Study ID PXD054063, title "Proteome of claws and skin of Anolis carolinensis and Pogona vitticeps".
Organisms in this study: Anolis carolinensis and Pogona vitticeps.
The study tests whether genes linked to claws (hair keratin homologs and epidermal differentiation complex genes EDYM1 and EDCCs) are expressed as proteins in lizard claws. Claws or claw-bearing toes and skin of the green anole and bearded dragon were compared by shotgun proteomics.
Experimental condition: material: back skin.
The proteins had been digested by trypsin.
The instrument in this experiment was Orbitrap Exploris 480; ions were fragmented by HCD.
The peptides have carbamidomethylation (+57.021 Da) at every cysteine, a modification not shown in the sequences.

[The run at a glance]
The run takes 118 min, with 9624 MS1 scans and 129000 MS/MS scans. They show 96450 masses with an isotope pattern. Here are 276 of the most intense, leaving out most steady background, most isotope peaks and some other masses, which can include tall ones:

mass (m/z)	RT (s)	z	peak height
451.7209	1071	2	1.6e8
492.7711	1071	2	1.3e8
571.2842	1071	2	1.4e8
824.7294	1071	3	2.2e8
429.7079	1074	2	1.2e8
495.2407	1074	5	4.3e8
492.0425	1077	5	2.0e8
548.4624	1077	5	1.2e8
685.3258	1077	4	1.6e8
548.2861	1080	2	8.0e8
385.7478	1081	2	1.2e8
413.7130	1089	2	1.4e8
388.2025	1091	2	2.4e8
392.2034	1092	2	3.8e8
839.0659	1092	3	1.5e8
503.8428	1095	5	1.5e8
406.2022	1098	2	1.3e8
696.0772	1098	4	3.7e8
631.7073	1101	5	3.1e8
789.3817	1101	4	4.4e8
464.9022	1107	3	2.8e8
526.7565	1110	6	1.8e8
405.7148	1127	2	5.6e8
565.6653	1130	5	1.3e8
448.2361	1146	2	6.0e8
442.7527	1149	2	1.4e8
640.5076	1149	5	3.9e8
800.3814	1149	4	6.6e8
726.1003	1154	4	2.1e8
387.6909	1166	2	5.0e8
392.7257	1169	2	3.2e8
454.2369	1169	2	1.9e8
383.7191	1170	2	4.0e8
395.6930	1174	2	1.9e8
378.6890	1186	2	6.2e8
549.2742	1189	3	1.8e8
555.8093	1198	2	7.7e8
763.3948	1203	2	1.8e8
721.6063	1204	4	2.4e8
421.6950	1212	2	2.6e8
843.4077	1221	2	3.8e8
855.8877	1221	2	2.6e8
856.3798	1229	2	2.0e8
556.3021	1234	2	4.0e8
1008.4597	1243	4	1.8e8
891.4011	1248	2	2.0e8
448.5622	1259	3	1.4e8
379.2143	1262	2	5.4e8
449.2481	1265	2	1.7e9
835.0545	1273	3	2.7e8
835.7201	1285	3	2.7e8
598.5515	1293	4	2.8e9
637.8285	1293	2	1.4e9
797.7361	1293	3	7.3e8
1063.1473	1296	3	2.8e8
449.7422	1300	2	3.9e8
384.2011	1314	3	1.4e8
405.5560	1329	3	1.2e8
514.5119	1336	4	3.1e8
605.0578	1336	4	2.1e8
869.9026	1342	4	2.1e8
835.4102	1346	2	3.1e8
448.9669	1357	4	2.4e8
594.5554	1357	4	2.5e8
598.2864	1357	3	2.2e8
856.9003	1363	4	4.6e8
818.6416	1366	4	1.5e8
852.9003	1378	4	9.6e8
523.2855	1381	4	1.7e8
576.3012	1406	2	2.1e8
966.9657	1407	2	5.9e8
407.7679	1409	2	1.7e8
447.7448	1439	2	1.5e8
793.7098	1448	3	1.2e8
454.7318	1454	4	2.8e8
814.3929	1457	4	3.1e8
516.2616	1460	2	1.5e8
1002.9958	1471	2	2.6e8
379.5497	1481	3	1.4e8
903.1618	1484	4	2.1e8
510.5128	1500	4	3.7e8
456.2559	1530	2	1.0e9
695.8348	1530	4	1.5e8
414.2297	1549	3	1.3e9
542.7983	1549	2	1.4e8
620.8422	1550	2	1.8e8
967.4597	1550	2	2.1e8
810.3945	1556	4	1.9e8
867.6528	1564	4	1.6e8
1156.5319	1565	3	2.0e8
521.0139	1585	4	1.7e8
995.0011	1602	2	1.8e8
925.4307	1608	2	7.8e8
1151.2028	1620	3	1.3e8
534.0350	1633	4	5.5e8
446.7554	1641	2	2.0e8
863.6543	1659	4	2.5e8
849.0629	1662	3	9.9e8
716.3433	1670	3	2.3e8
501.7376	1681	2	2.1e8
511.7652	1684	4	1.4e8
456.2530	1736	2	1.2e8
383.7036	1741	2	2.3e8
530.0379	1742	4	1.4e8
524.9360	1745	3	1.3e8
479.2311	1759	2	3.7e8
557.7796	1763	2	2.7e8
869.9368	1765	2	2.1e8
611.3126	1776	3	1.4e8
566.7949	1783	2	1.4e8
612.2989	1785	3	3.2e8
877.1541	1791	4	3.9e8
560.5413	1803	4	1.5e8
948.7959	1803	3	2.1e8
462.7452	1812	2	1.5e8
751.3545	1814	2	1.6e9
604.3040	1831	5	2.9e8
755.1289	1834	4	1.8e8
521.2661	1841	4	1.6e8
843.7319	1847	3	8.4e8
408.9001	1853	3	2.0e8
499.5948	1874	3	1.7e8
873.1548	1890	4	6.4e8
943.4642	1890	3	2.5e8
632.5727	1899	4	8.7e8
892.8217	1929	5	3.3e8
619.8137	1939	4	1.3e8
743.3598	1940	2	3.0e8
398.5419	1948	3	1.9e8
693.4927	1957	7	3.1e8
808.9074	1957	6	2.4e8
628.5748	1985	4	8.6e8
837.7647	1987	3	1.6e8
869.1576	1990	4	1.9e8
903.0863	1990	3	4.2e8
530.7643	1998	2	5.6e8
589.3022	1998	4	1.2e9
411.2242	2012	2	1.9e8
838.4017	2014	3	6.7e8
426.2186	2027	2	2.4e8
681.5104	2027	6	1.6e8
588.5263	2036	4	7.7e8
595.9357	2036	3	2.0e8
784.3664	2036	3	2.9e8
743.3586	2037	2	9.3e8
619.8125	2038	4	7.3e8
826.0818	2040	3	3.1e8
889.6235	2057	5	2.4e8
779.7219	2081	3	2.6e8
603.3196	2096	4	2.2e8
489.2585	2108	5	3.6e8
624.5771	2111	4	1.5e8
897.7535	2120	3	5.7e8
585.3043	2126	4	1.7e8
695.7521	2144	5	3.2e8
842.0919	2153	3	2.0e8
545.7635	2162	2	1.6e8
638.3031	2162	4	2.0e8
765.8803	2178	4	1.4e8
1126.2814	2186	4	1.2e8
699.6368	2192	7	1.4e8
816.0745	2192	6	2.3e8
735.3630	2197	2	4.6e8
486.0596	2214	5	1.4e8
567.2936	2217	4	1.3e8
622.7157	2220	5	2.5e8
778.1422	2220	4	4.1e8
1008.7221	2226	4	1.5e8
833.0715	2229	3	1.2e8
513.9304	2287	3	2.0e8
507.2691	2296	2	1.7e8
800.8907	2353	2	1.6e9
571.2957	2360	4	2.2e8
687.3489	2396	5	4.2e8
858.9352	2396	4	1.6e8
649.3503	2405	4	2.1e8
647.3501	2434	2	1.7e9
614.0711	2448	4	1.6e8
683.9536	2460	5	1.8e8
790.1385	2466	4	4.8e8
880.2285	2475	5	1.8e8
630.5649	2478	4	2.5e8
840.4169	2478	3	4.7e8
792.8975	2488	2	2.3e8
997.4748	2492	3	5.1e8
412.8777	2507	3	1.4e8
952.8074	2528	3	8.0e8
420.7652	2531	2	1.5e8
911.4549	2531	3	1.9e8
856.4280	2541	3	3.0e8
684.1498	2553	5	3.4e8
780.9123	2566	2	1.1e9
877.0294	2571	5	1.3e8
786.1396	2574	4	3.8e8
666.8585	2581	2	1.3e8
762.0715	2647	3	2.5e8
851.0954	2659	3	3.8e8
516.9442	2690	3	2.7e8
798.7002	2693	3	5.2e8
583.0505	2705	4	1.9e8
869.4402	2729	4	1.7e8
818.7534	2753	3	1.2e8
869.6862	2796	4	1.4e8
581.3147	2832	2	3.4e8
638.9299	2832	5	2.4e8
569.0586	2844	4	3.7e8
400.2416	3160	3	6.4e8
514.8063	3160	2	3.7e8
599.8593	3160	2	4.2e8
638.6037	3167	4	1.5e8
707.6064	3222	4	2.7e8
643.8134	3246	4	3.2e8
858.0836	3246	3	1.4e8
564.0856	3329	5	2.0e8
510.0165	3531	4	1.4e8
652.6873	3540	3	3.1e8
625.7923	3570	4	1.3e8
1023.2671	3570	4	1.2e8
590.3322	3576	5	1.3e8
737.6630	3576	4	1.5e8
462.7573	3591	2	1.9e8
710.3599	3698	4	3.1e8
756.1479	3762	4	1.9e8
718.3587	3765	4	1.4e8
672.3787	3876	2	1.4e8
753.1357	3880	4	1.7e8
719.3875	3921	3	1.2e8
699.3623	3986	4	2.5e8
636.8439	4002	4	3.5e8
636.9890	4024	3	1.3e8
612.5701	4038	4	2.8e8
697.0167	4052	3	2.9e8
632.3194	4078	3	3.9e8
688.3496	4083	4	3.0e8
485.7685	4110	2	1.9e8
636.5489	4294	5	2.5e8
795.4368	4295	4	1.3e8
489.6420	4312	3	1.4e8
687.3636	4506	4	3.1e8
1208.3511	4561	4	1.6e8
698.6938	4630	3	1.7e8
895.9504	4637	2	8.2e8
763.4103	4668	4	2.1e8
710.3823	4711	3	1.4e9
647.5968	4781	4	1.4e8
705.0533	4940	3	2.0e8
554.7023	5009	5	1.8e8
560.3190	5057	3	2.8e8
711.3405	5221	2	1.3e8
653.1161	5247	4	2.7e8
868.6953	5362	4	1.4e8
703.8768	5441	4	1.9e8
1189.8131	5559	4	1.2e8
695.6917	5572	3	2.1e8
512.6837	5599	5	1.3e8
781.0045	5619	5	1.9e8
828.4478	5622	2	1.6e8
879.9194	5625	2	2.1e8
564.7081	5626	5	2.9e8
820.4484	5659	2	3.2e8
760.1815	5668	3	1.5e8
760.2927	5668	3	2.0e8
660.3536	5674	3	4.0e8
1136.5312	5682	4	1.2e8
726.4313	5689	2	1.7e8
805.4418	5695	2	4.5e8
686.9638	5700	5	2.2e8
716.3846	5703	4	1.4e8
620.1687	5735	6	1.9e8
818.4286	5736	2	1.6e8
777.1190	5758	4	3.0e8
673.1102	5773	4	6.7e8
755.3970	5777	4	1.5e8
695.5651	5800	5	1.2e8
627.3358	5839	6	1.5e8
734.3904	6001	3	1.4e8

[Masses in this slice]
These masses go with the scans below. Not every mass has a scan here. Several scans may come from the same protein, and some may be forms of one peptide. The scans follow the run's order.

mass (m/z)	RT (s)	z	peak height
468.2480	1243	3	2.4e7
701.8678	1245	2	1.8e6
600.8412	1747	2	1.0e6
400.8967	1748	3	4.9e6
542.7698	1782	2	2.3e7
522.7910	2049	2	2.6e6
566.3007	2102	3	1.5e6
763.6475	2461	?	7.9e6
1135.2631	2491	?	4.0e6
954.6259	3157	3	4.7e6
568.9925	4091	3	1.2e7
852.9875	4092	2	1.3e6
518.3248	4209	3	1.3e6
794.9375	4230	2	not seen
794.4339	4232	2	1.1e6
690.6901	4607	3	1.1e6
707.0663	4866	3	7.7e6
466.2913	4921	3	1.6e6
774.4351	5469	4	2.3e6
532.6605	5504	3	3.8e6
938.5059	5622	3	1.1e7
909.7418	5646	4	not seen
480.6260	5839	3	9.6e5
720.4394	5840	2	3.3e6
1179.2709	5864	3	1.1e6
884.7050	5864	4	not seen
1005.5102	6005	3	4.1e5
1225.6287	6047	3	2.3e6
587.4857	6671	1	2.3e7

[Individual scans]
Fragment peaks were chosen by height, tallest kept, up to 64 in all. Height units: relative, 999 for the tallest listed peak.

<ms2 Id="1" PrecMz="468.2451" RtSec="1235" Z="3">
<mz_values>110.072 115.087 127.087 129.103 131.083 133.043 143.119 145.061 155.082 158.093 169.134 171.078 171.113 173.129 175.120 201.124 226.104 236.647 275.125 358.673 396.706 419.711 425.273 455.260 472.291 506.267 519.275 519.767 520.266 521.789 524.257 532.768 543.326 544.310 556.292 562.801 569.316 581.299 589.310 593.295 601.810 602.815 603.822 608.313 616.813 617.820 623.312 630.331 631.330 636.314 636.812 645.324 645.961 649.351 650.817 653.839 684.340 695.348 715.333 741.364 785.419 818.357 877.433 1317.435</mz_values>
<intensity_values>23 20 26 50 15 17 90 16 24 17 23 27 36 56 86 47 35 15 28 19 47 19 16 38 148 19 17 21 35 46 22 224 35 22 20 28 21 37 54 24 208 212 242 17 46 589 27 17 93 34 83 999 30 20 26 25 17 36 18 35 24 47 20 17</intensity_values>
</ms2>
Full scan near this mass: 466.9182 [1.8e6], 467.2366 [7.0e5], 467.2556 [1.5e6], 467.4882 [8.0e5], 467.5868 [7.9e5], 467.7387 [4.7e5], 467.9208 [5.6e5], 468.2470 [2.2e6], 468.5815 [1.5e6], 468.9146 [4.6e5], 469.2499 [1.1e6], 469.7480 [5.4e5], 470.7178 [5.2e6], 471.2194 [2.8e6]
Interpreted peaks:
175.120 y1 +R
472.291 y4 +PTV
236.647 y4²⁺
543.326 y5 +A
785.419 y7 +NQ
521.789 y9²⁺ +TR
601.810 y10²⁺ +C
645.324 y11²⁺ +S
201.124 b2 +IS
158.093 y1-NH3
455.260 y4-NH3
593.295 y10-NH3²⁺
636.314 y11-H2O²⁺
636.812 y11-NH3²⁺
715.333 b6-NH3
173.129 a2
133.043 immonium C(cam)
Potential peptides:
- ISCTRNQAPTVR	fairly confident

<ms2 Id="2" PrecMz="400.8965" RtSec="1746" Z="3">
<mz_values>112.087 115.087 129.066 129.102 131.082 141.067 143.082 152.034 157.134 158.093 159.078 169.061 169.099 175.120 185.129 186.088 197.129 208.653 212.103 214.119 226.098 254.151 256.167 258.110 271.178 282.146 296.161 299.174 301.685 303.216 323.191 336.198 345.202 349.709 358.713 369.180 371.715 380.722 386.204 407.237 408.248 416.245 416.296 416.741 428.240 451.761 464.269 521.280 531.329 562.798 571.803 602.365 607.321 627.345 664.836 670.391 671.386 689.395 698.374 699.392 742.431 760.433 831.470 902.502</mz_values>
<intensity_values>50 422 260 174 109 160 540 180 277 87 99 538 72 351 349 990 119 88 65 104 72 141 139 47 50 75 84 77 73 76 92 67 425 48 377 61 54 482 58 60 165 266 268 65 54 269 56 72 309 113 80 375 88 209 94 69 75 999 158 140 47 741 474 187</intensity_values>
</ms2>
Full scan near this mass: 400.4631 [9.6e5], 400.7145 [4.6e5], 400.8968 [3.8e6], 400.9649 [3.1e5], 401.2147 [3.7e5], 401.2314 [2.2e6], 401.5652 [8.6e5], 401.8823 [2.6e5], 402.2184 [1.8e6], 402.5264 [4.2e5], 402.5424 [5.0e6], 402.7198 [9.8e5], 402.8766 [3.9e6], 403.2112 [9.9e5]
Interpreted peaks:
175.120 y1 +R
303.216 y2 +K
416.296 y3 +L
208.653 y3²⁺
531.329 y4 +D
602.365 y5 +A
301.685 y5²⁺
689.395 y6 +S
345.202 y6²⁺
760.433 y7 +A
380.722 y7²⁺
831.470 y8 +A
416.245 y8²⁺
902.502 y9 +A
451.761 y9²⁺
186.088 b2 +GQ
299.174 b3 +L
671.386 y6-H2O
336.198 y6-H2O²⁺
742.431 y7-H2O
371.715 y7-H2O²⁺
407.237 y8-H2O²⁺
169.061 b2-NH3
282.146 b3-NH3
158.093 a2
271.178 a3
115.087 int(AA-CO)
131.082 int(AS-CO)
141.067 int(AS-H2O)
143.082 int(AA)
157.134 int(LA-CO)
159.078 int(AS)
185.129 int(LA)
214.119 int(AAA)
256.167 int(LAA)
112.087 immonium R-NH3
Potential peptides:
- GQLAAASADLKR	confident

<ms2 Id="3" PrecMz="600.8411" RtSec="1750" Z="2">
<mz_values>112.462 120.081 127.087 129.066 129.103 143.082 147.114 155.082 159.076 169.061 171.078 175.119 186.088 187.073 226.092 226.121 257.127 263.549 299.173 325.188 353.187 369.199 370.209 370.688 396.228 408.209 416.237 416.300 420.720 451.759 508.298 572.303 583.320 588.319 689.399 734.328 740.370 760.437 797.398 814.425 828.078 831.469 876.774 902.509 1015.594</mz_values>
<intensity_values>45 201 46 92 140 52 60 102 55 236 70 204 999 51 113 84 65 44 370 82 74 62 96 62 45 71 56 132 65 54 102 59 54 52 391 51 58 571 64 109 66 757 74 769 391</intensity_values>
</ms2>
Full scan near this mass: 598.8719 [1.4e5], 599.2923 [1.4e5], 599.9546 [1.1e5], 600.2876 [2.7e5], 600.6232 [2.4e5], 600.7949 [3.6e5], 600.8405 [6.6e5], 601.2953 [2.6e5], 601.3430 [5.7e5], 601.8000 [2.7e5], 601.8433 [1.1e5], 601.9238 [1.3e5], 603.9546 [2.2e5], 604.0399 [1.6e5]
Same neutral mass as scan 2, at another charge and at about the same time. Shared peaks include scan 2's y1, y3, y6, y7, y8, y8²⁺, y9 and y9²⁺.
Interpreted peaks:
175.119 y1 +R
416.300 y3 +LK
689.399 y6 +SAD
760.437 y7 +A
831.469 y8 +A
416.237 y8²⁺
902.509 y9 +A
451.759 y9²⁺
1015.594 y10 +L
508.298 y10²⁺
186.088 b2 +GQ
299.173 b3 +L
370.209 b4 +A
169.061 b2-NH3
353.187 b4-NH3
143.082 int(AA)
159.076 int(AS)
187.073 int(AD)
Potential peptides:
- GQLAAASADLKR	confident

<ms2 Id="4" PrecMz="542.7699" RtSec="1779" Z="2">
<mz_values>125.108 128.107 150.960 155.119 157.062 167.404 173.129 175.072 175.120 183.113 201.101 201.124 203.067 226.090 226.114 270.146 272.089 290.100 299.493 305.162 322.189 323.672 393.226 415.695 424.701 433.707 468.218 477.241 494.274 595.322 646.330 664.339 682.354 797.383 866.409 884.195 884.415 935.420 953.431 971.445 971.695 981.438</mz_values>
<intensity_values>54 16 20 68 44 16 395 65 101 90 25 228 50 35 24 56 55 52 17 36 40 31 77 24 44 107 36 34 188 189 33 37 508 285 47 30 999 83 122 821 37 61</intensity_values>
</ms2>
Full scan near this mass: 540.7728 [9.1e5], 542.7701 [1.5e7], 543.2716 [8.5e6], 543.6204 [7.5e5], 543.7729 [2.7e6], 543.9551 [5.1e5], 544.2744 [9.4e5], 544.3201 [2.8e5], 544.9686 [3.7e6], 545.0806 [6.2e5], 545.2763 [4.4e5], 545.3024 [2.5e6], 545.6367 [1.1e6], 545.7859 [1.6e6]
Interpreted peaks:
175.120 y1 +R
322.189 y2 +F
393.226 y3 +A
494.274 y4 +T
595.322 y5 +T
682.354 y6 +S
797.383 y7 +D
884.415 y8 +S
971.445 y9 +S
201.124 b2 +LS
305.162 y2-NH3
664.339 y6-H2O
866.409 y8-H2O
433.707 y8-H2O²⁺
953.431 y9-H2O
183.113 b2-H2O
270.146 b3-H2O
173.129 a2
157.062 int(SS-H2O)
175.072 int(SS)
203.067 int(SD)
272.089 int(SSD-H2O)
290.100 int(SSD)
Potential peptides:
- LSSDSTTAFR	confident

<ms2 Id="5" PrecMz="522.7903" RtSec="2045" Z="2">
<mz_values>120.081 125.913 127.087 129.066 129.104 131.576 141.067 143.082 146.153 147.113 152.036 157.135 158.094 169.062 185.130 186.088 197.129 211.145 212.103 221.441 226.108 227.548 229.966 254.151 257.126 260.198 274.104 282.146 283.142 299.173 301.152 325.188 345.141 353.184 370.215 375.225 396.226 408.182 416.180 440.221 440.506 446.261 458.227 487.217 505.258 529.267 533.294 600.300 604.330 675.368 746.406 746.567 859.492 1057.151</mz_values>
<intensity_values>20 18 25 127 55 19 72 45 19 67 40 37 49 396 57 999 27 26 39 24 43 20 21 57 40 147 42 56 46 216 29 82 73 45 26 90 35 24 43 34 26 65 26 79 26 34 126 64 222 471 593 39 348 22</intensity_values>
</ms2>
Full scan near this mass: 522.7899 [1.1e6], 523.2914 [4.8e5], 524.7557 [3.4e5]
Compared with scan 3, the neutral mass is about 156.10 Da lighter. The peaks in common include scan 3's b2, b3 and b4. Shifted by that mass: that scan's y3 to 260.198 (y2 here), y6 to 533.294 (y5 here), y7 to 604.330 (y6 here), y8 to 675.368 (y7 here), y9 to 746.406 (y8 here).
Interpreted peaks:
147.113 y1 +K
260.198 y2 +L
375.225 y3 +D
446.261 y4 +A
533.294 y5 +S
604.330 y6 +A
675.368 y7 +A
746.406 y8 +A
859.492 y9 +L
186.088 b2 +GQ
299.173 b3 +L
370.215 b4 +A
129.104 y1-H2O
169.062 b2-NH3
282.146 b3-NH3
353.184 b4-NH3
158.094 a2
143.082 int(AA)
157.135 int(LA-CO)
185.130 int(LA)
274.104 int(SAD)
301.152 int(AAAS)
345.141 int(ASAD)
Potential peptides:
- GQLAAASADLK	confident

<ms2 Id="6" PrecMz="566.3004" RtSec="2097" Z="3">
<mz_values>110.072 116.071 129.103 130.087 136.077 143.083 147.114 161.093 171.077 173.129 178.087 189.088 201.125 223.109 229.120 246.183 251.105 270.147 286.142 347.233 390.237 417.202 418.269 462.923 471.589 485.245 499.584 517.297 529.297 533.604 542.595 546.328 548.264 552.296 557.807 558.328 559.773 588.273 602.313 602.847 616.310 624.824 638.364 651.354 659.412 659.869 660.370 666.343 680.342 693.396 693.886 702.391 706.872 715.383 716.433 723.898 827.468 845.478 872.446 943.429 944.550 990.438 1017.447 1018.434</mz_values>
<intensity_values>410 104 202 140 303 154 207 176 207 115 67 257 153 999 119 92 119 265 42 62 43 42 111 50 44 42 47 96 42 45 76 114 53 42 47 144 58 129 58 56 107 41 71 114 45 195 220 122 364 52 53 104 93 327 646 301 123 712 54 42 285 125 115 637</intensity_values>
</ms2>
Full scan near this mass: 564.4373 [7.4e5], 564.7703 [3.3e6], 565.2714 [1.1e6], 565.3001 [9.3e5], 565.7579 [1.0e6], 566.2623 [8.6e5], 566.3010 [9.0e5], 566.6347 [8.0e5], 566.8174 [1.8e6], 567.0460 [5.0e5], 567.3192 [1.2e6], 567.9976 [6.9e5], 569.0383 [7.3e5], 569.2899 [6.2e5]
Interpreted peaks:
147.114 y1 +K
246.183 y2 +V
390.237 y4 +GS
558.328 y6 +PA
517.297 y10²⁺
602.847 y11²⁺ +K[+43.0058]
659.869 y12²⁺ +N
723.898 y13²⁺ +Q
251.105 b2 +SY
129.103 y1-H2O
130.087 y1-NH3
651.354 y12-NH3²⁺
715.383 y13-NH3²⁺
223.109 a2
270.147 int(TAP)
136.077 immonium Y
660.370 y12²⁺+i
Potential peptides:
- SYQNK[+43.0058]FRTAPAGSVK	fairly confident

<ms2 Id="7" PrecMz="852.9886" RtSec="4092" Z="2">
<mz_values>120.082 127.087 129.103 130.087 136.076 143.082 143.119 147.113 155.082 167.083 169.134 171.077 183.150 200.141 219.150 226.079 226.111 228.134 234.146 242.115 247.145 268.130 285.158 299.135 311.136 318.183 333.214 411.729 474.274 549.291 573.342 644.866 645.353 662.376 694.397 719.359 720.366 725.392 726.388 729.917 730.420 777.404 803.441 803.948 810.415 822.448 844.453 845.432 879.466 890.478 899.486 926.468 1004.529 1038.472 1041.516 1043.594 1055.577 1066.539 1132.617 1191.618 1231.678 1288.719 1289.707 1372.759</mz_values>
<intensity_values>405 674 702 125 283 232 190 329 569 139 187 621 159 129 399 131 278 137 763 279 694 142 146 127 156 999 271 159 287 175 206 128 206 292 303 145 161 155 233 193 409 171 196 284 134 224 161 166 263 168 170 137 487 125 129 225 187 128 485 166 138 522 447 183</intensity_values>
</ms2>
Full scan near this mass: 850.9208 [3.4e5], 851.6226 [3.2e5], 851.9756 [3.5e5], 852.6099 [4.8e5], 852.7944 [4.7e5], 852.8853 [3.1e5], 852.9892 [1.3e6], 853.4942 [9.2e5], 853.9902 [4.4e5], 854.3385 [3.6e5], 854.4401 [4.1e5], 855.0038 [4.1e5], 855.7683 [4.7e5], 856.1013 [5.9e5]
Interpreted peaks:
147.113 y1 +K
234.146 y2 +S
333.214 y3 +V
549.291 y5 +SE
662.376 y6 +L
777.404 y7 +D
890.478 y8 +I
1004.529 y9 +N
1132.617 y10 +K
1288.719 y12 +GV
644.866 y12²⁺
694.397 y13²⁺ +V
729.917 y14²⁺ +A
247.145 b2 +VF
318.183 b3 +A
474.274 b5 +VG
573.342 b6 +V
1043.594 b10
1372.759 b13 +LSE
129.103 y1-H2O
130.087 y1-NH3
645.353 y6-NH3
219.150 a2
200.141 int(NI-CO)
228.134 int(NI)
120.082 immonium F
Potential peptides:
- VFAVGVKNIDLSEVSK	confident

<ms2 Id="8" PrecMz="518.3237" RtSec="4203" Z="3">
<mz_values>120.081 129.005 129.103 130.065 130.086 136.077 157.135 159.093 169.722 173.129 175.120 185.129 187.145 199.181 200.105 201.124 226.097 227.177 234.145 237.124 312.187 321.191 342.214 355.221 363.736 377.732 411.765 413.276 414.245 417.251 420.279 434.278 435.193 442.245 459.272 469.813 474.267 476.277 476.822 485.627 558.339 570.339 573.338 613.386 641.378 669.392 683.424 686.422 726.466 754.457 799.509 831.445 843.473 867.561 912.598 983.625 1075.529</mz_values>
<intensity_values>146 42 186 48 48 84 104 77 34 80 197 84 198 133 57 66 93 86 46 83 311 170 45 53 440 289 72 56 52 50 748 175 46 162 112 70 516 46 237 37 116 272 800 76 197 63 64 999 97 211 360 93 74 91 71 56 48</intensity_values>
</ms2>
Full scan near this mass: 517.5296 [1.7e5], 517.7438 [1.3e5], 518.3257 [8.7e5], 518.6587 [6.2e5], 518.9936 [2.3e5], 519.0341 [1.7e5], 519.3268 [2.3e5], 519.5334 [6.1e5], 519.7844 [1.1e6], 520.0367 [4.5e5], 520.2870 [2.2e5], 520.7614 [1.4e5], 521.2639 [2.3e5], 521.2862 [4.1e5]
Interpreted peaks:
175.120 y1 +R
417.251 y3 +LE
474.267 y4 +G
573.338 y5 +V
686.422 y6 +L
799.509 y7 +I
912.598 y8 +L
983.625 y9 +A
442.245 b4
570.339 b5 +K
641.378 b6 +A
321.191 b6²⁺
754.457 b7 +L
377.732 b7²⁺
434.278 b8²⁺ +I
669.392 y6-NH3
312.187 b6-H2O²⁺
414.245 a4
726.466 a7
157.135 int(AL-CO)
185.129 int(AL)
199.181 int(LI-CO)
227.177 int(LI)
Potential peptides:
- REGVKALILVGLER	confident

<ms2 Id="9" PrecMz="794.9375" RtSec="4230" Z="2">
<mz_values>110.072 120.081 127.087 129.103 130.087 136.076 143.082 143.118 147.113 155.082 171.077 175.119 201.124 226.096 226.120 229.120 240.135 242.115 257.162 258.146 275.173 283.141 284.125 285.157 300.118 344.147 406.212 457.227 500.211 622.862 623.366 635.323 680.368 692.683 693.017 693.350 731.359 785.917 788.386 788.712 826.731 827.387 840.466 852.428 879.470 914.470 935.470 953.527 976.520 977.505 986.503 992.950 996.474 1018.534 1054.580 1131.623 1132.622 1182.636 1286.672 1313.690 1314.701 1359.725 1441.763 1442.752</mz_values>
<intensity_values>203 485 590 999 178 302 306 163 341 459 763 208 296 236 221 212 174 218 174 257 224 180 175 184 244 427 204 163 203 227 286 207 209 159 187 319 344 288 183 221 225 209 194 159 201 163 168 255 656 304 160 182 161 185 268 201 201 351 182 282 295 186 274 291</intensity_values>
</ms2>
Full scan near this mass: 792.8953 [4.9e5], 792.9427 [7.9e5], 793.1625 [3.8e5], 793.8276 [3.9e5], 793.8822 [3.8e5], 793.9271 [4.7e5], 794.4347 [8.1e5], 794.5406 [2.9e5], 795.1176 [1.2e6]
Interpreted peaks:
147.113 y1 +K
275.173 y2 +Q
406.212 y3 +M
635.323 y5 +TQ
1018.534 y8 +NRI
1131.623 y9 +L
622.862 y10²⁺ +I
1359.725 y11 +D
680.368 y11²⁺
229.120 b2 +VE
344.147 b3 +D
457.227 b4 +I
840.466 b7 +LNR
953.527 b8 +I
1054.580 b9 +T
1182.636 b10 +Q
1313.690 b11 +M
1441.763 b12 +Q
129.103 y1-H2O
130.087 y1-NH3
257.162 y2-H2O
258.146 y2-NH3
201.124 a2
785.917 prec-NH3²⁺
623.366 y10²⁺+i
1132.622 y9+i
1314.701 b11+i
Potential peptides:
- VEDILNRITQMQK via the M+1 peak	confident

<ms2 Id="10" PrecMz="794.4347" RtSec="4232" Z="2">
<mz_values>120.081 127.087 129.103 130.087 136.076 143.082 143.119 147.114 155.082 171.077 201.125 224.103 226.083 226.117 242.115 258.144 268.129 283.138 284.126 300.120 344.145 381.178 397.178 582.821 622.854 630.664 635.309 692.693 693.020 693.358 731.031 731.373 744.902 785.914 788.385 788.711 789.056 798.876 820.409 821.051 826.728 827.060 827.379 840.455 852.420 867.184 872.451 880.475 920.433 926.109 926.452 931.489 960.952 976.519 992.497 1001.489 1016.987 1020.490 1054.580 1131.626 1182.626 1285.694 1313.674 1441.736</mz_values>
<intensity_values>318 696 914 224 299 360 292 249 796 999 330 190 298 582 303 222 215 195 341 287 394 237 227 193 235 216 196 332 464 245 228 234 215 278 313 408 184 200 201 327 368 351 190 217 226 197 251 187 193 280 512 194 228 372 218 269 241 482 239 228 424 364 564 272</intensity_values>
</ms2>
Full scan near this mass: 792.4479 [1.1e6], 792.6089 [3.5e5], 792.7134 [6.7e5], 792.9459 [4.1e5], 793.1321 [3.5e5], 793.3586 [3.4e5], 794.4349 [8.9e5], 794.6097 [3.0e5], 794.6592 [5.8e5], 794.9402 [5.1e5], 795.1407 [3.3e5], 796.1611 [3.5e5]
Interpreted peaks:
147.114 y1 +K
635.309 y5
1131.626 y9
622.854 y10²⁺ +I
744.902 y12²⁺ +ED
344.145 b3 +VED
840.455 b7
1054.580 b9 +IT
1182.626 b10 +Q
1313.674 b11 +M
1441.736 b12 +Q
129.103 y1-H2O
130.087 y1-NH3
258.144 y2-NH3
731.373 y6-NH3
582.821 b10-H2O²⁺
201.125 a2
785.914 prec-NH3²⁺
Potential peptides:
- VEDILNRITQMQK	confident

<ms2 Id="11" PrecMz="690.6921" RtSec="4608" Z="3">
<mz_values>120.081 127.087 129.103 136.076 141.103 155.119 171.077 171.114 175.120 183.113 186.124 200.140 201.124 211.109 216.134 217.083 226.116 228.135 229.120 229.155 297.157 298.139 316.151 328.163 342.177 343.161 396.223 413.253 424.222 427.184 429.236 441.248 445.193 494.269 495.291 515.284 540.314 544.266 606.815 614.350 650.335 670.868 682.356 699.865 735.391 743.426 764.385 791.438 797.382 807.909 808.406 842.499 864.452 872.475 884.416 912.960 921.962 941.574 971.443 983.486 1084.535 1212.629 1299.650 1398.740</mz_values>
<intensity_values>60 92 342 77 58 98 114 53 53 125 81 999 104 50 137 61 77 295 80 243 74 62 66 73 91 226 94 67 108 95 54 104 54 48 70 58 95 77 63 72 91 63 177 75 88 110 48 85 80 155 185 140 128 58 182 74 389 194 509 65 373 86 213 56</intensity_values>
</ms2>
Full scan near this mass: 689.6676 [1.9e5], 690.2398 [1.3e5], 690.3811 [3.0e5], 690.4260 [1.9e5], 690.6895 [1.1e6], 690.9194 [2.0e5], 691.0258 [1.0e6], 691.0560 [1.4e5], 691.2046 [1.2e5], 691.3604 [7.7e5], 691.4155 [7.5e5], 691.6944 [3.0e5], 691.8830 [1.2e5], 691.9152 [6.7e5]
Relative to scan 4, this peptide measures about 985.53 Da heavier. Recurring here: that scan's y1, y4, y6, y7, y8 and y9.
Interpreted peaks:
175.120 y1 +R
494.269 y4 +TAF
682.356 y6 +ST
797.382 y7 +D
884.416 y8 +S
971.443 y9 +S
1084.535 y10 +L
1212.629 y11 +K
606.815 y11²⁺
1299.650 y12 +S
650.335 y12²⁺
1398.740 y13 +V
699.865 y13²⁺
764.385 y14²⁺ +E
807.909 y15²⁺ +S
864.452 y16²⁺ +L
921.962 y17²⁺ +D
228.135 b2 +NI
343.161 b3 +D
912.960 y17-H2O²⁺
211.109 b2-NH3
200.140 a2
183.113 int(LS-H2O)
201.124 int(LS)
216.134 int(SK)
217.083 int(SE)
229.120 int(ID)
298.139 int(DLS-H2O)
316.151 int(DLS)
429.236 int(IDLS)
445.193 int(DLSE)
120.081 immonium F
808.406 y15²⁺+i
Potential peptides:
- NIDLSEVSKLSSDSTTAFR	fairly confident
Likely co-fragmented peptide: LGGNVVVSLEGKPL, charge 2, m/z 691.41; its peaks: b2 171.114, y2 229.155, b4 342.177, b5 441.248, b6 540.314, y8 842.499, y9 941.574

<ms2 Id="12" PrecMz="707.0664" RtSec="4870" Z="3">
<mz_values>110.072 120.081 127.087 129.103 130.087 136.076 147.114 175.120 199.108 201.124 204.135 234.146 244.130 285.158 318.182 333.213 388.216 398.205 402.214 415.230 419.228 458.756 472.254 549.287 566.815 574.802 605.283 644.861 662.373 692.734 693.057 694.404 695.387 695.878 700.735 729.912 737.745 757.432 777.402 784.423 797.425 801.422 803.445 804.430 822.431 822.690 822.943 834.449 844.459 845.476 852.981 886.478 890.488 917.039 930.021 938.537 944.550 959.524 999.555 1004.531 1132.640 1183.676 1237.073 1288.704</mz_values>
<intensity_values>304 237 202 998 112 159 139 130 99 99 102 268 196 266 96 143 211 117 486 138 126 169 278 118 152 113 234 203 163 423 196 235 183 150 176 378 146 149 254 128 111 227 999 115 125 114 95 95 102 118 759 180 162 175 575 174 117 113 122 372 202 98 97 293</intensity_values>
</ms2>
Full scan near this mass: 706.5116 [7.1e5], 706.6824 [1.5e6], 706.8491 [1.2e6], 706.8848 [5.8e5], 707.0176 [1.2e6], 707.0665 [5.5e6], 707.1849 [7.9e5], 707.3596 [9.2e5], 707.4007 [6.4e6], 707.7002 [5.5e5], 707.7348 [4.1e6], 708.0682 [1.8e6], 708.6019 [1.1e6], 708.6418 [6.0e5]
Against scan 7, the neutral mass is about 414.21 Da heavier. Recurring here: scan 7's y7, y8, y9, y10, y12, y12²⁺, y13²⁺ and y14²⁺.
Interpreted peaks:
147.114 y1 +K
234.146 y2 +S
333.213 y3 +V
549.287 y5 +SE
662.373 y6 +L
777.402 y7 +D
890.488 y8 +I
1004.531 y9 +N
1132.640 y10 +K
566.815 y10²⁺
1288.704 y12 +GV
644.861 y12²⁺
694.404 y13²⁺ +V
729.912 y14²⁺ +A
803.445 y15²⁺ +F
852.981 y16²⁺ +V
938.537 y17²⁺ +K[+43.0058]
244.130 b3 +SGV
415.230 b4 +K[+43.0058]
129.103 y1-H2O
130.087 y1-NH3
844.459 y16-NH3²⁺
930.021 y17-NH3²⁺
398.205 b4-NH3
201.124 int(LS)
318.182 int(VFA)
120.081 immonium F
Potential peptides:
- SGVK[+43.0058]VFAVGVKNIDLSEVSK	fairly confident

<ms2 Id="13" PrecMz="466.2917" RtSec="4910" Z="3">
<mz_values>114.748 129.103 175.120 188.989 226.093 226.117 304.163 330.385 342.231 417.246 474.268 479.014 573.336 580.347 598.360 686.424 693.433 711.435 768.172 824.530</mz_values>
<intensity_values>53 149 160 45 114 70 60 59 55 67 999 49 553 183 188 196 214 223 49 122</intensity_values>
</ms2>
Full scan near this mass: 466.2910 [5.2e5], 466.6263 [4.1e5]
Compared with scan 8, the neutral mass is about 156.10 Da lighter. Shared peaks include that scan's y1, y3, y4, y5 and y6. Moved by the same mass: that scan's b7 to 598.360 (b6 here).
Interpreted peaks:
175.120 y1 +R
304.163 y2 +E
417.246 y3 +L
474.268 y4 +G
573.336 y5 +V
686.424 y6 +L
598.360 b6
711.435 b7 +I
824.530 b8 +L
580.347 b6-H2O
693.433 b7-H2O
Potential peptides:
- EGVKALILVGLER	confident

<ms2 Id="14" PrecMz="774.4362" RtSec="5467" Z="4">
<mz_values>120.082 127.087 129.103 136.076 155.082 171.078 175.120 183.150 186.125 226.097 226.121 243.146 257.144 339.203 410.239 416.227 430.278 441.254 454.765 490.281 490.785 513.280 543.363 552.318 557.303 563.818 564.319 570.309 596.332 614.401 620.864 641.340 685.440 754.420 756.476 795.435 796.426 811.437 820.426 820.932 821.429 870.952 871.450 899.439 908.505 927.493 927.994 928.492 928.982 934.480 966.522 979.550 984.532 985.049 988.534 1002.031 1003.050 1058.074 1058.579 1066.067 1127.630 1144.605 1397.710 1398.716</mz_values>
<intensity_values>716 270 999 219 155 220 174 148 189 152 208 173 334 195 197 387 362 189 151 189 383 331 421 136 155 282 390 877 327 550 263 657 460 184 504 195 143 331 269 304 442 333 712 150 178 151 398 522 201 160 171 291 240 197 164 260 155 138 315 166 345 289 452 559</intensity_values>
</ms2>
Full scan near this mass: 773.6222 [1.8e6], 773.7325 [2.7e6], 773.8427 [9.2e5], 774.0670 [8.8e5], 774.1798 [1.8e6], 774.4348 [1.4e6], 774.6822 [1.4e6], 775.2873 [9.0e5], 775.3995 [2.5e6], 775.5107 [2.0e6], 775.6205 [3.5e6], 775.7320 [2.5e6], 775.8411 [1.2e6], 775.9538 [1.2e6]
Interpreted peaks:
175.120 y1 +R
430.278 y4 +ALA
543.363 y5 +L
614.401 y6 +A
685.440 y7 +A
756.476 y8 +A
1397.710 y14
820.426 y17²⁺ +GGK
870.952 y18²⁺ +T
927.493 y19²⁺ +I
795.435 b7
454.765 b8²⁺ +I
979.550 b9 +A
490.281 b9²⁺
563.818 b10²⁺ +F
552.318 b5-H2O
243.146 int(GGK)
339.203 int(PQI)
410.239 int(PQIA)
120.082 immonium F
490.785 b9²⁺+i
564.319 b10²⁺+i
820.932 y17²⁺+i
821.429 y17²⁺+2i
871.450 y18²⁺+i
927.994 y19²⁺+i
928.492 y19²⁺+2i
1398.716 y14+i
Potential peptides:
- VDQKVPQIAFIITGGKPEDDGQAAALALAR via the M+2 peak	fairly confident

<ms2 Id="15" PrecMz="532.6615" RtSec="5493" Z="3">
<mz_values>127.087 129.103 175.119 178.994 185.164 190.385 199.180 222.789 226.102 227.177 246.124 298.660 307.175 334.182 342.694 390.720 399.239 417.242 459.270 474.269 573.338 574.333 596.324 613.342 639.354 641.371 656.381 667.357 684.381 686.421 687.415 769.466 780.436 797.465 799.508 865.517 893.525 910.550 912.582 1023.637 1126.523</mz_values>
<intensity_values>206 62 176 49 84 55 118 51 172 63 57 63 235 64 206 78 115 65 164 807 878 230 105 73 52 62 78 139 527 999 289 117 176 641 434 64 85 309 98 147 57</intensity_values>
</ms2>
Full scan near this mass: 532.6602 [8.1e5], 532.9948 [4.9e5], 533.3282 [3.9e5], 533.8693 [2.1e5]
Compared with scan 8, this peptide measures about 43.01 Da heavier. Shared peaks include scan 8's y1, y3, y4, y5, y6, y7 and y8. Shifted by that mass, divided by the ion's charge: scan 8's b5 to 613.342, b6 to 684.381, b6²⁺ to 342.694, b7 to 797.465, b7²⁺ to 399.239.
Interpreted peaks:
175.119 y1 +R
417.242 y3 +LE
474.269 y4 +G
573.338 y5 +V
686.421 y6 +L
799.508 y7 +I
912.582 y8 +L
613.342 b5
307.175 b5²⁺
684.381 b6 +A
342.694 b6²⁺
797.465 b7 +L
399.239 b7²⁺
910.550 b8 +I
1023.637 b9 +L
298.660 b5-NH3²⁺
667.357 b6-NH3
334.182 b6-NH3²⁺
780.436 b7-NH3
390.720 b7-NH3²⁺
893.525 b8-NH3
656.381 a6
769.466 a7
199.180 int(LI-CO)
227.177 int(LI)
Potential peptides:
- REGVK[+43.0058]ALILVGLER	leaning
- [+43.0058]-REGVKALILVGLER	doubtful

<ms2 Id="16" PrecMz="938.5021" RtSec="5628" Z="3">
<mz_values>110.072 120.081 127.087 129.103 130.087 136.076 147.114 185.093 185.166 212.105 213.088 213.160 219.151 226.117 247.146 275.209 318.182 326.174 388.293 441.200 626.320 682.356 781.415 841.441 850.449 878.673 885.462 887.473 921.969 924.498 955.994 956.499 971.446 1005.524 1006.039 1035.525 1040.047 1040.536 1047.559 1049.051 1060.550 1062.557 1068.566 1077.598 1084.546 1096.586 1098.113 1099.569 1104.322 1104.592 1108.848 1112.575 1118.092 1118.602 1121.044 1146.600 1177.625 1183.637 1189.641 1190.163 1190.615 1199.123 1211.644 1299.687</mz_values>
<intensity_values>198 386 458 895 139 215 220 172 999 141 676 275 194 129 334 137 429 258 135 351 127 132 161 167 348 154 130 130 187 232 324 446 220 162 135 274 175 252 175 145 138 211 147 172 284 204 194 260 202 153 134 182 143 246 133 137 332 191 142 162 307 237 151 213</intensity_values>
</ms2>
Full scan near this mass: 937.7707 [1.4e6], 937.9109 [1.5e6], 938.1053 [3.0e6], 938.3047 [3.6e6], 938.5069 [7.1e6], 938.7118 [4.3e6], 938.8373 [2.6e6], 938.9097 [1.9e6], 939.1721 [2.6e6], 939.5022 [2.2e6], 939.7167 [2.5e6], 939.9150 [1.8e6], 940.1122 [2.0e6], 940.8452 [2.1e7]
Interpreted peaks:
682.356 y6
971.446 y9 +SSD
1084.546 y10 +L
921.969 y17²⁺
1035.525 y19²⁺ +NI
1199.123 y22²⁺ +GVK[+43.0058]
247.146 b2 +VF
318.182 b3 +A
1112.575 y20-NH3²⁺
1190.615 y22-NH3²⁺
219.151 a2
120.081 immonium F
Potential peptides:
- VFAVGVK[+43.0058]NIDLSEVSKLSSDSTTAFR	doubtful

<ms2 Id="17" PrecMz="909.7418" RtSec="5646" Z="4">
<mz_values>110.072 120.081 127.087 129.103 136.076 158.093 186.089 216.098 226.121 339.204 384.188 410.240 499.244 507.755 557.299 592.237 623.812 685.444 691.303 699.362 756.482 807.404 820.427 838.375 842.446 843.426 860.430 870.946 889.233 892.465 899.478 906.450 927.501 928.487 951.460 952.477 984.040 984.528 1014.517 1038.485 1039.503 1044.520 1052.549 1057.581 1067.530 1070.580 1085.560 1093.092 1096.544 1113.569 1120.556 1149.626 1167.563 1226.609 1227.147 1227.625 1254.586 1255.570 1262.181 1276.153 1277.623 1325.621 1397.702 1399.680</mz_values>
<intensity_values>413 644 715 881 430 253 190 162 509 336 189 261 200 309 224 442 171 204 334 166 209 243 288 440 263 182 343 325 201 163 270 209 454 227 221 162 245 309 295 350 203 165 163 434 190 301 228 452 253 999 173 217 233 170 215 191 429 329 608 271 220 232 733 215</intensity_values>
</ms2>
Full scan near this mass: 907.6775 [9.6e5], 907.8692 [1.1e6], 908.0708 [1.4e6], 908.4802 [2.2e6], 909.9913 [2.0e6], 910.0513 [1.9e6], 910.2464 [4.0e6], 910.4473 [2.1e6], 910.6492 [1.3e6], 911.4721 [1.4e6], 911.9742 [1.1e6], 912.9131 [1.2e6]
Interpreted peaks:
685.444 y7
756.482 y8 +A
1397.702 y14
699.362 y14²⁺
820.427 y17²⁺ +GGK
870.946 y18²⁺ +T
927.501 y19²⁺ +I
984.040 y20²⁺ +I
1057.581 y21²⁺ +F
1093.092 y22²⁺ +A
1149.626 y23²⁺ +I
1262.181 y25²⁺ +PQ
1014.517 b9
507.755 b9²⁺
1113.569 b10 +V
557.299 b15³⁺
158.093 y1-NH3
499.244 b9-NH3²⁺
1096.544 b10-NH3
216.098 int(AGS)
339.204 int(PQI)
410.240 int(PQIA)
120.081 immonium F
Potential peptides:
- EAGSRVDQK[+43.0058]VPQIAFIITGGKPEDDGQAAALALAR	doubtful

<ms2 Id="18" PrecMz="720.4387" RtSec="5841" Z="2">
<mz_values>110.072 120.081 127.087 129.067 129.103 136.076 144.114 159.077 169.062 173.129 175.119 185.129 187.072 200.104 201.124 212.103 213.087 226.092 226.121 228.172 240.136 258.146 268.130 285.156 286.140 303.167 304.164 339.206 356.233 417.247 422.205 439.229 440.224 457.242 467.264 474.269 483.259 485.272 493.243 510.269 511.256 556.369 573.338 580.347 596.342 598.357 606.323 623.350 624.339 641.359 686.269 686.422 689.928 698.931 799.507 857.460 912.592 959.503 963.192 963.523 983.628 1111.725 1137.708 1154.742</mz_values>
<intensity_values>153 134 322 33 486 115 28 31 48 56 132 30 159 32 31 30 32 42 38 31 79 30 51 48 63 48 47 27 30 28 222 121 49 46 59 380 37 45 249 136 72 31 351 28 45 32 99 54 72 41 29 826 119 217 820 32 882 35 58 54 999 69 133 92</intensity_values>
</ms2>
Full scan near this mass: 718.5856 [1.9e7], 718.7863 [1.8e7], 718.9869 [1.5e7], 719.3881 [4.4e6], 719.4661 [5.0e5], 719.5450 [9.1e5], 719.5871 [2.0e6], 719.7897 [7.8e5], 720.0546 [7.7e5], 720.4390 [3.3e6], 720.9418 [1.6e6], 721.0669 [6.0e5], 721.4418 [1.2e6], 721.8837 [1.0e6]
Against scan 13, the neutral mass is about 43.01 Da heavier. Shared peaks include that scan's y1, y2, y3, y4, y5 and y6. Moved by the same mass: scan 13's b6 to 641.359.
Interpreted peaks:
175.119 y1 +R
304.164 y2 +E
417.247 y3 +L
474.269 y4 +G
573.338 y5 +V
686.422 y6 +L
799.507 y7 +I
912.592 y8 +L
983.628 y9 +A
187.072 b2 +EG
286.140 b3 +V
457.242 b4 +K[+43.0058]
641.359 b6 +AL
1137.708 y10-NH3
169.062 b2-H2O
268.130 b3-H2O
439.229 b4-H2O
510.269 b5-H2O
511.256 b5-NH3
623.350 b6-H2O
624.339 b6-NH3
159.077 a2
258.146 a3
185.129 int(AL)
356.233 int(K[+43.0058]AL)
Potential peptides:
- EGVK[+43.0058]ALILVGLER	fairly confident

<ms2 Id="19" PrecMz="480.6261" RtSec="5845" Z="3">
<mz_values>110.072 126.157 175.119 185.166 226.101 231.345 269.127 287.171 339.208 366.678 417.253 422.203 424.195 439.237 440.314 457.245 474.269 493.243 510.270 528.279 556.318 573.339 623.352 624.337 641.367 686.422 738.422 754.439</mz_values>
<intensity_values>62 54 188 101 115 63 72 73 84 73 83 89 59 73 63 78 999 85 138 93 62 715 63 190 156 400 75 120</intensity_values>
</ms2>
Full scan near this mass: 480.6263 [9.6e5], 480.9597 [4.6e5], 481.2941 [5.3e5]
Interpreted peaks:
175.119 y1 +R
417.253 y3 +LE
474.269 y4 +G
573.339 y5 +V
287.171 y5²⁺
686.422 y6 +L
457.245 b4
528.279 b5 +A
641.367 b6 +L
754.439 b7 +I
556.318 y5-NH3
439.237 b4-H2O
510.270 b5-H2O
623.352 b6-H2O
624.337 b6-NH3
Potential peptides:
- EGVK[+43.0058]ALILVGLER	tentative
- [+43.0058]-EGVKALILVGLER	tentative

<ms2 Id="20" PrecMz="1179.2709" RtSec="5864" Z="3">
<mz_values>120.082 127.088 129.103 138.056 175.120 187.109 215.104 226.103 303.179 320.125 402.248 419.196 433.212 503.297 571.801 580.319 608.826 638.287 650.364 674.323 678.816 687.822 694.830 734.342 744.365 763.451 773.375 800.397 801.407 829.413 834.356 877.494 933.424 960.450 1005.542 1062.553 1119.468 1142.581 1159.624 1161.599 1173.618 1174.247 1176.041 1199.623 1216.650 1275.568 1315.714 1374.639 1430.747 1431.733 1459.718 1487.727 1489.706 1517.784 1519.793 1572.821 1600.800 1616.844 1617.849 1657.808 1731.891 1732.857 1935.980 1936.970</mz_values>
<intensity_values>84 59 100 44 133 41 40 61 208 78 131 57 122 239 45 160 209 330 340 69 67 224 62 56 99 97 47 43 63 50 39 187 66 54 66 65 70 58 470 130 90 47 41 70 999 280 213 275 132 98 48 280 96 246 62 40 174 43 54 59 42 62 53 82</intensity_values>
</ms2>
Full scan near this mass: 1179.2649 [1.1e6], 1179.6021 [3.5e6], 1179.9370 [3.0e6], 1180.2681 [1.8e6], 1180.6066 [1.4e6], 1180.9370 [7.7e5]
Interpreted peaks:
175.120 y1 +R
303.179 y2 +Q
402.248 y3 +V
503.297 y4 +T
650.364 y5 +F
763.451 y6 +I
877.494 y7 +N
1005.542 y8 +Q
1159.624 y10 +PG
580.319 y10²⁺
1216.650 y11 +G
608.826 y11²⁺
1315.714 y12 +V
1430.747 y13 +D
1517.784 y14 +S
1616.844 y15 +V
1731.891 y16 +D
1935.980 y18 +GF
800.397 b8
1275.568 b12
638.287 b12²⁺
1374.639 b13 +V
687.822 b13²⁺
1487.727 b14 +I
744.365 b14²⁺
1600.800 b15 +L
1657.808 b16 +G
829.413 b16²⁺
571.801 y10-NH3²⁺
1199.623 y11-NH3
678.816 b13-H2O²⁺
129.103 a2
1572.821 a15
187.109 int(VS)
215.104 int(DV)
320.125 int(GFD)
419.196 int(GFDV)
433.212 int(LGFD)
120.082 immonium F
1617.849 y15+i
1936.970 y18+i
Potential peptides:
- GVGEVSRDCSLDVILGFDVSDVGPGQNIFTVQR	fairly confident

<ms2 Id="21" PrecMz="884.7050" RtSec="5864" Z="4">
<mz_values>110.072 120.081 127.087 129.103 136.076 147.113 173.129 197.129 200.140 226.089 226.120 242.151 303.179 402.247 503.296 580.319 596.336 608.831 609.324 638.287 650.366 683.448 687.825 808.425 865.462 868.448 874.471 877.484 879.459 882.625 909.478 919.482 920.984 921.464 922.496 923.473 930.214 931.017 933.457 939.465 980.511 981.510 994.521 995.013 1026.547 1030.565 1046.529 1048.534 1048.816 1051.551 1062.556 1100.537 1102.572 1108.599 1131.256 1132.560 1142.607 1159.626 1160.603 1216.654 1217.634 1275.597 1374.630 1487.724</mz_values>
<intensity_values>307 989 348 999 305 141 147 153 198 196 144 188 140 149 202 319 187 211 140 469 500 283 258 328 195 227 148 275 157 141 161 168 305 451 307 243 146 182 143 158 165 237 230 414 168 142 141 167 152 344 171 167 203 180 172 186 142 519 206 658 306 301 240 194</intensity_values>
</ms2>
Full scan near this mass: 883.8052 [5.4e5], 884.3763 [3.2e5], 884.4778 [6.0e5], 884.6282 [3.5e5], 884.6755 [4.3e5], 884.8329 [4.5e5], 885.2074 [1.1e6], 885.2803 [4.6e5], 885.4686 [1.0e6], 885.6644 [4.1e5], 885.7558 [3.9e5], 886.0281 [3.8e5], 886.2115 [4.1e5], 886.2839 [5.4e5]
Same neutral mass as scan 20, in a different charge state and at about the same time. Recurring here: scan 20's y3, y4, y5, y7, y10, y10²⁺, y11 and y11²⁺.
Interpreted peaks:
303.179 y2 +QR
402.247 y3 +V
503.296 y4 +T
650.366 y5 +F
877.484 y7 +NI
1062.556 y9 +GQ
1159.626 y10 +P
580.319 y10²⁺
1216.654 y11 +G
608.831 y11²⁺
638.287 b12²⁺
1374.630 b13 +V
687.825 b13²⁺
1487.724 b14 +I
1142.607 y10-NH3
129.103 a2
120.081 immonium F
Potential peptides:
- GVGEVSRDCSLDVILGFDVSDVGPGQNIFTVQR	fairly confident

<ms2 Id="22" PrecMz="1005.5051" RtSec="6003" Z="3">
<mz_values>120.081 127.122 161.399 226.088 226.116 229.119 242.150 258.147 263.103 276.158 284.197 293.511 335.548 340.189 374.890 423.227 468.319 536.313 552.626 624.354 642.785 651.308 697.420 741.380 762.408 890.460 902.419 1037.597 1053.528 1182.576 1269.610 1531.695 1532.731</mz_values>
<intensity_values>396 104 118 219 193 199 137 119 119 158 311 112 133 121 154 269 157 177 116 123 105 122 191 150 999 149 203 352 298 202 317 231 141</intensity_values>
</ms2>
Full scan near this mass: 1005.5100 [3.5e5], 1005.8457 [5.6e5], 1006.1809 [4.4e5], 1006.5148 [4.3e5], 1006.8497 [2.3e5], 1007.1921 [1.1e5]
Interpreted peaks:
276.158 y2 +EK
423.227 y3 +F
536.313 y4 +L
762.408 y6 +PE
890.460 y7 +Q
1053.528 y8 +Y
1182.576 y9 +E
1269.610 y10 +S
1531.695 y12 +DF
284.197 b3 +VAL
468.319 b5 +LA
697.420 b7 +QT
1037.597 b11
258.147 y2-H2O
229.119 int(VE)
263.103 int(FD)
340.189 int(PEL)
120.081 immonium F
Potential peptides:
- VALLAQTPSGVVEAFDFSEYQPELFEK	confident

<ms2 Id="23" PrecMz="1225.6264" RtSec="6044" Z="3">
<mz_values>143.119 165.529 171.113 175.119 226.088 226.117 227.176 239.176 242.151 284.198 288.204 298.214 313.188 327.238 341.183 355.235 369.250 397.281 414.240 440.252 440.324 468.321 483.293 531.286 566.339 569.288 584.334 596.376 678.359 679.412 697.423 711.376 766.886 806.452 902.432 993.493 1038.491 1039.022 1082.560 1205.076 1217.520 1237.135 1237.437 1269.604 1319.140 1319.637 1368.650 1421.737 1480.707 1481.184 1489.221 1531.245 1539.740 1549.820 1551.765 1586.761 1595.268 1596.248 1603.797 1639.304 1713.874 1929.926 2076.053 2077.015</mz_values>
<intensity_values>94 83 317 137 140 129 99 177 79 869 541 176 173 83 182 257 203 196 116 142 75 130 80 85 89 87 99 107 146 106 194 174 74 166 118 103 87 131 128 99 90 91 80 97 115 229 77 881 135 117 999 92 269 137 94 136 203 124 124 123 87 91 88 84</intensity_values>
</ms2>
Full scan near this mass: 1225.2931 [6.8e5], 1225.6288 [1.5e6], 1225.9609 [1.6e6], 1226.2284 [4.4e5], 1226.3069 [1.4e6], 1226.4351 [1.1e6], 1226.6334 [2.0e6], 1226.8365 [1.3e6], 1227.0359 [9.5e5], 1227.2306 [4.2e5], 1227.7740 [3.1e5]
Interpreted peaks:
175.119 y1 +R
288.204 y2 +L
531.286 y4 +QD
678.359 y5 +F
806.452 y6 +K
1082.560 y8 +FE
1421.737 y11 +PEL
711.376 y11²⁺
1549.820 y12 +Q
1038.491 y16²⁺
1205.076 y19²⁺ +AFD
1269.604 y20²⁺ +E
1319.140 y21²⁺ +V
1368.650 y22²⁺ +V
1489.221 y25²⁺ +PSG
1539.740 y26²⁺ +T
1603.797 y27²⁺ +Q
1639.304 y28²⁺ +A
171.113 b2 +VA
284.198 b3 +L
397.281 b4 +L
468.321 b5 +A
596.376 b6 +Q
697.423 b7 +T
766.886 y12-NH3²⁺
1480.707 y25-NH3²⁺
1531.245 y26-NH3²⁺
1595.268 y27-NH3²⁺
679.412 b7-H2O
143.119 a2
440.324 a5
226.117 int(QP)
227.176 int(LL)
298.214 int(ALL)
313.188 int(LAQ)
341.183 int(PSGV)
369.250 int(ALLA)
440.252 int(PSGVV)
1319.637 y21²⁺+i
Potential peptides:
- VALLAQTPSGVVEAFDFSEYQPELFEKFQDLR via the M+1 peak	confident

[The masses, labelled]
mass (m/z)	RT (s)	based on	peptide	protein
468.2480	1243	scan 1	ISCTRNQAPTVR	COL6A3
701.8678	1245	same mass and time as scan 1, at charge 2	ISCTRNQAPTVR	COL6A3
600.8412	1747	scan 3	GQLAAASADLKR	COL6A3
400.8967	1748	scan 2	GQLAAASADLKR	COL6A3
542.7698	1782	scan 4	LSSDSTTAFR	COL6A3
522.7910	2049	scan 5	GQLAAASADLK	COL6A3
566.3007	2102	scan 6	SYQNK[+43.0058]FRTAPAGSVK	COL6A3
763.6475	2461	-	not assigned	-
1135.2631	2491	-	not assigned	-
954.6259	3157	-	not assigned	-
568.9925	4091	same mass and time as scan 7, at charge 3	VFAVGVKNIDLSEVSK	COL6A3
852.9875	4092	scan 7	VFAVGVKNIDLSEVSK	COL6A3
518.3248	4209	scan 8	REGVKALILVGLER	COL6A3
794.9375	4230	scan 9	VEDILNRITQMQK via the M+1 peak	COL6A3
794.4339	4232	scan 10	VEDILNRITQMQK	COL6A3
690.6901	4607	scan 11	NIDLSEVSKLSSDSTTAFR	COL6A3
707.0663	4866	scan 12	SGVK[+43.0058]VFAVGVKNIDLSEVSK	COL6A3
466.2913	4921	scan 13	EGVKALILVGLER	COL6A3
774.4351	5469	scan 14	VDQKVPQIAFIITGGKPEDDGQAAALALAR via the M+2 peak	COL6A3
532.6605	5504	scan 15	REGVK[+43.0058]ALILVGLER (site uncertain)	COL6A3
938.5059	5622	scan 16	VFAVGVK[+43.0058]NIDLSEVSKLSSDSTTAFR (only a guess)	COL6A3, if the peptide is right
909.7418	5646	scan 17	EAGSRVDQK[+43.0058]VPQIAFIITGGKPEDDGQAAALALAR (only a guess)	COL6A3, if the peptide is right
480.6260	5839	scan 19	EGVK[+43.0058]ALILVGLER (site uncertain)	COL6A3
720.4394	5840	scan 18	EGVK[+43.0058]ALILVGLER	COL6A3
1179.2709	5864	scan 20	GVGEVSRDCSLDVILGFDVSDVGPGQNIFTVQR	COL6A3
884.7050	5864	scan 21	GVGEVSRDCSLDVILGFDVSDVGPGQNIFTVQR	COL6A3
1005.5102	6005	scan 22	VALLAQTPSGVVEAFDFSEYQPELFEK	COL6A3
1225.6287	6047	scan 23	VALLAQTPSGVVEAFDFSEYQPELFEKFQDLR via the M+1 peak	COL6A3
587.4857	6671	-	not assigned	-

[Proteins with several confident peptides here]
- Scans 1, 2, 3, 4, 5, 6, 7, 8, 9, 10, 11, 12, 13, 14, 15, 18, 19, 20, 21, 22 and 23: 15 peptides of Collagen alpha-3(VI) chain isoform X2 (COL6A3, A0A6J0UD58). These scans cover residues 1739-1798, 1827-1859, 1865-1921, 1935-1949 and 1963-1987 of its 3058 residues. Scans 16 and 17 may belong here too.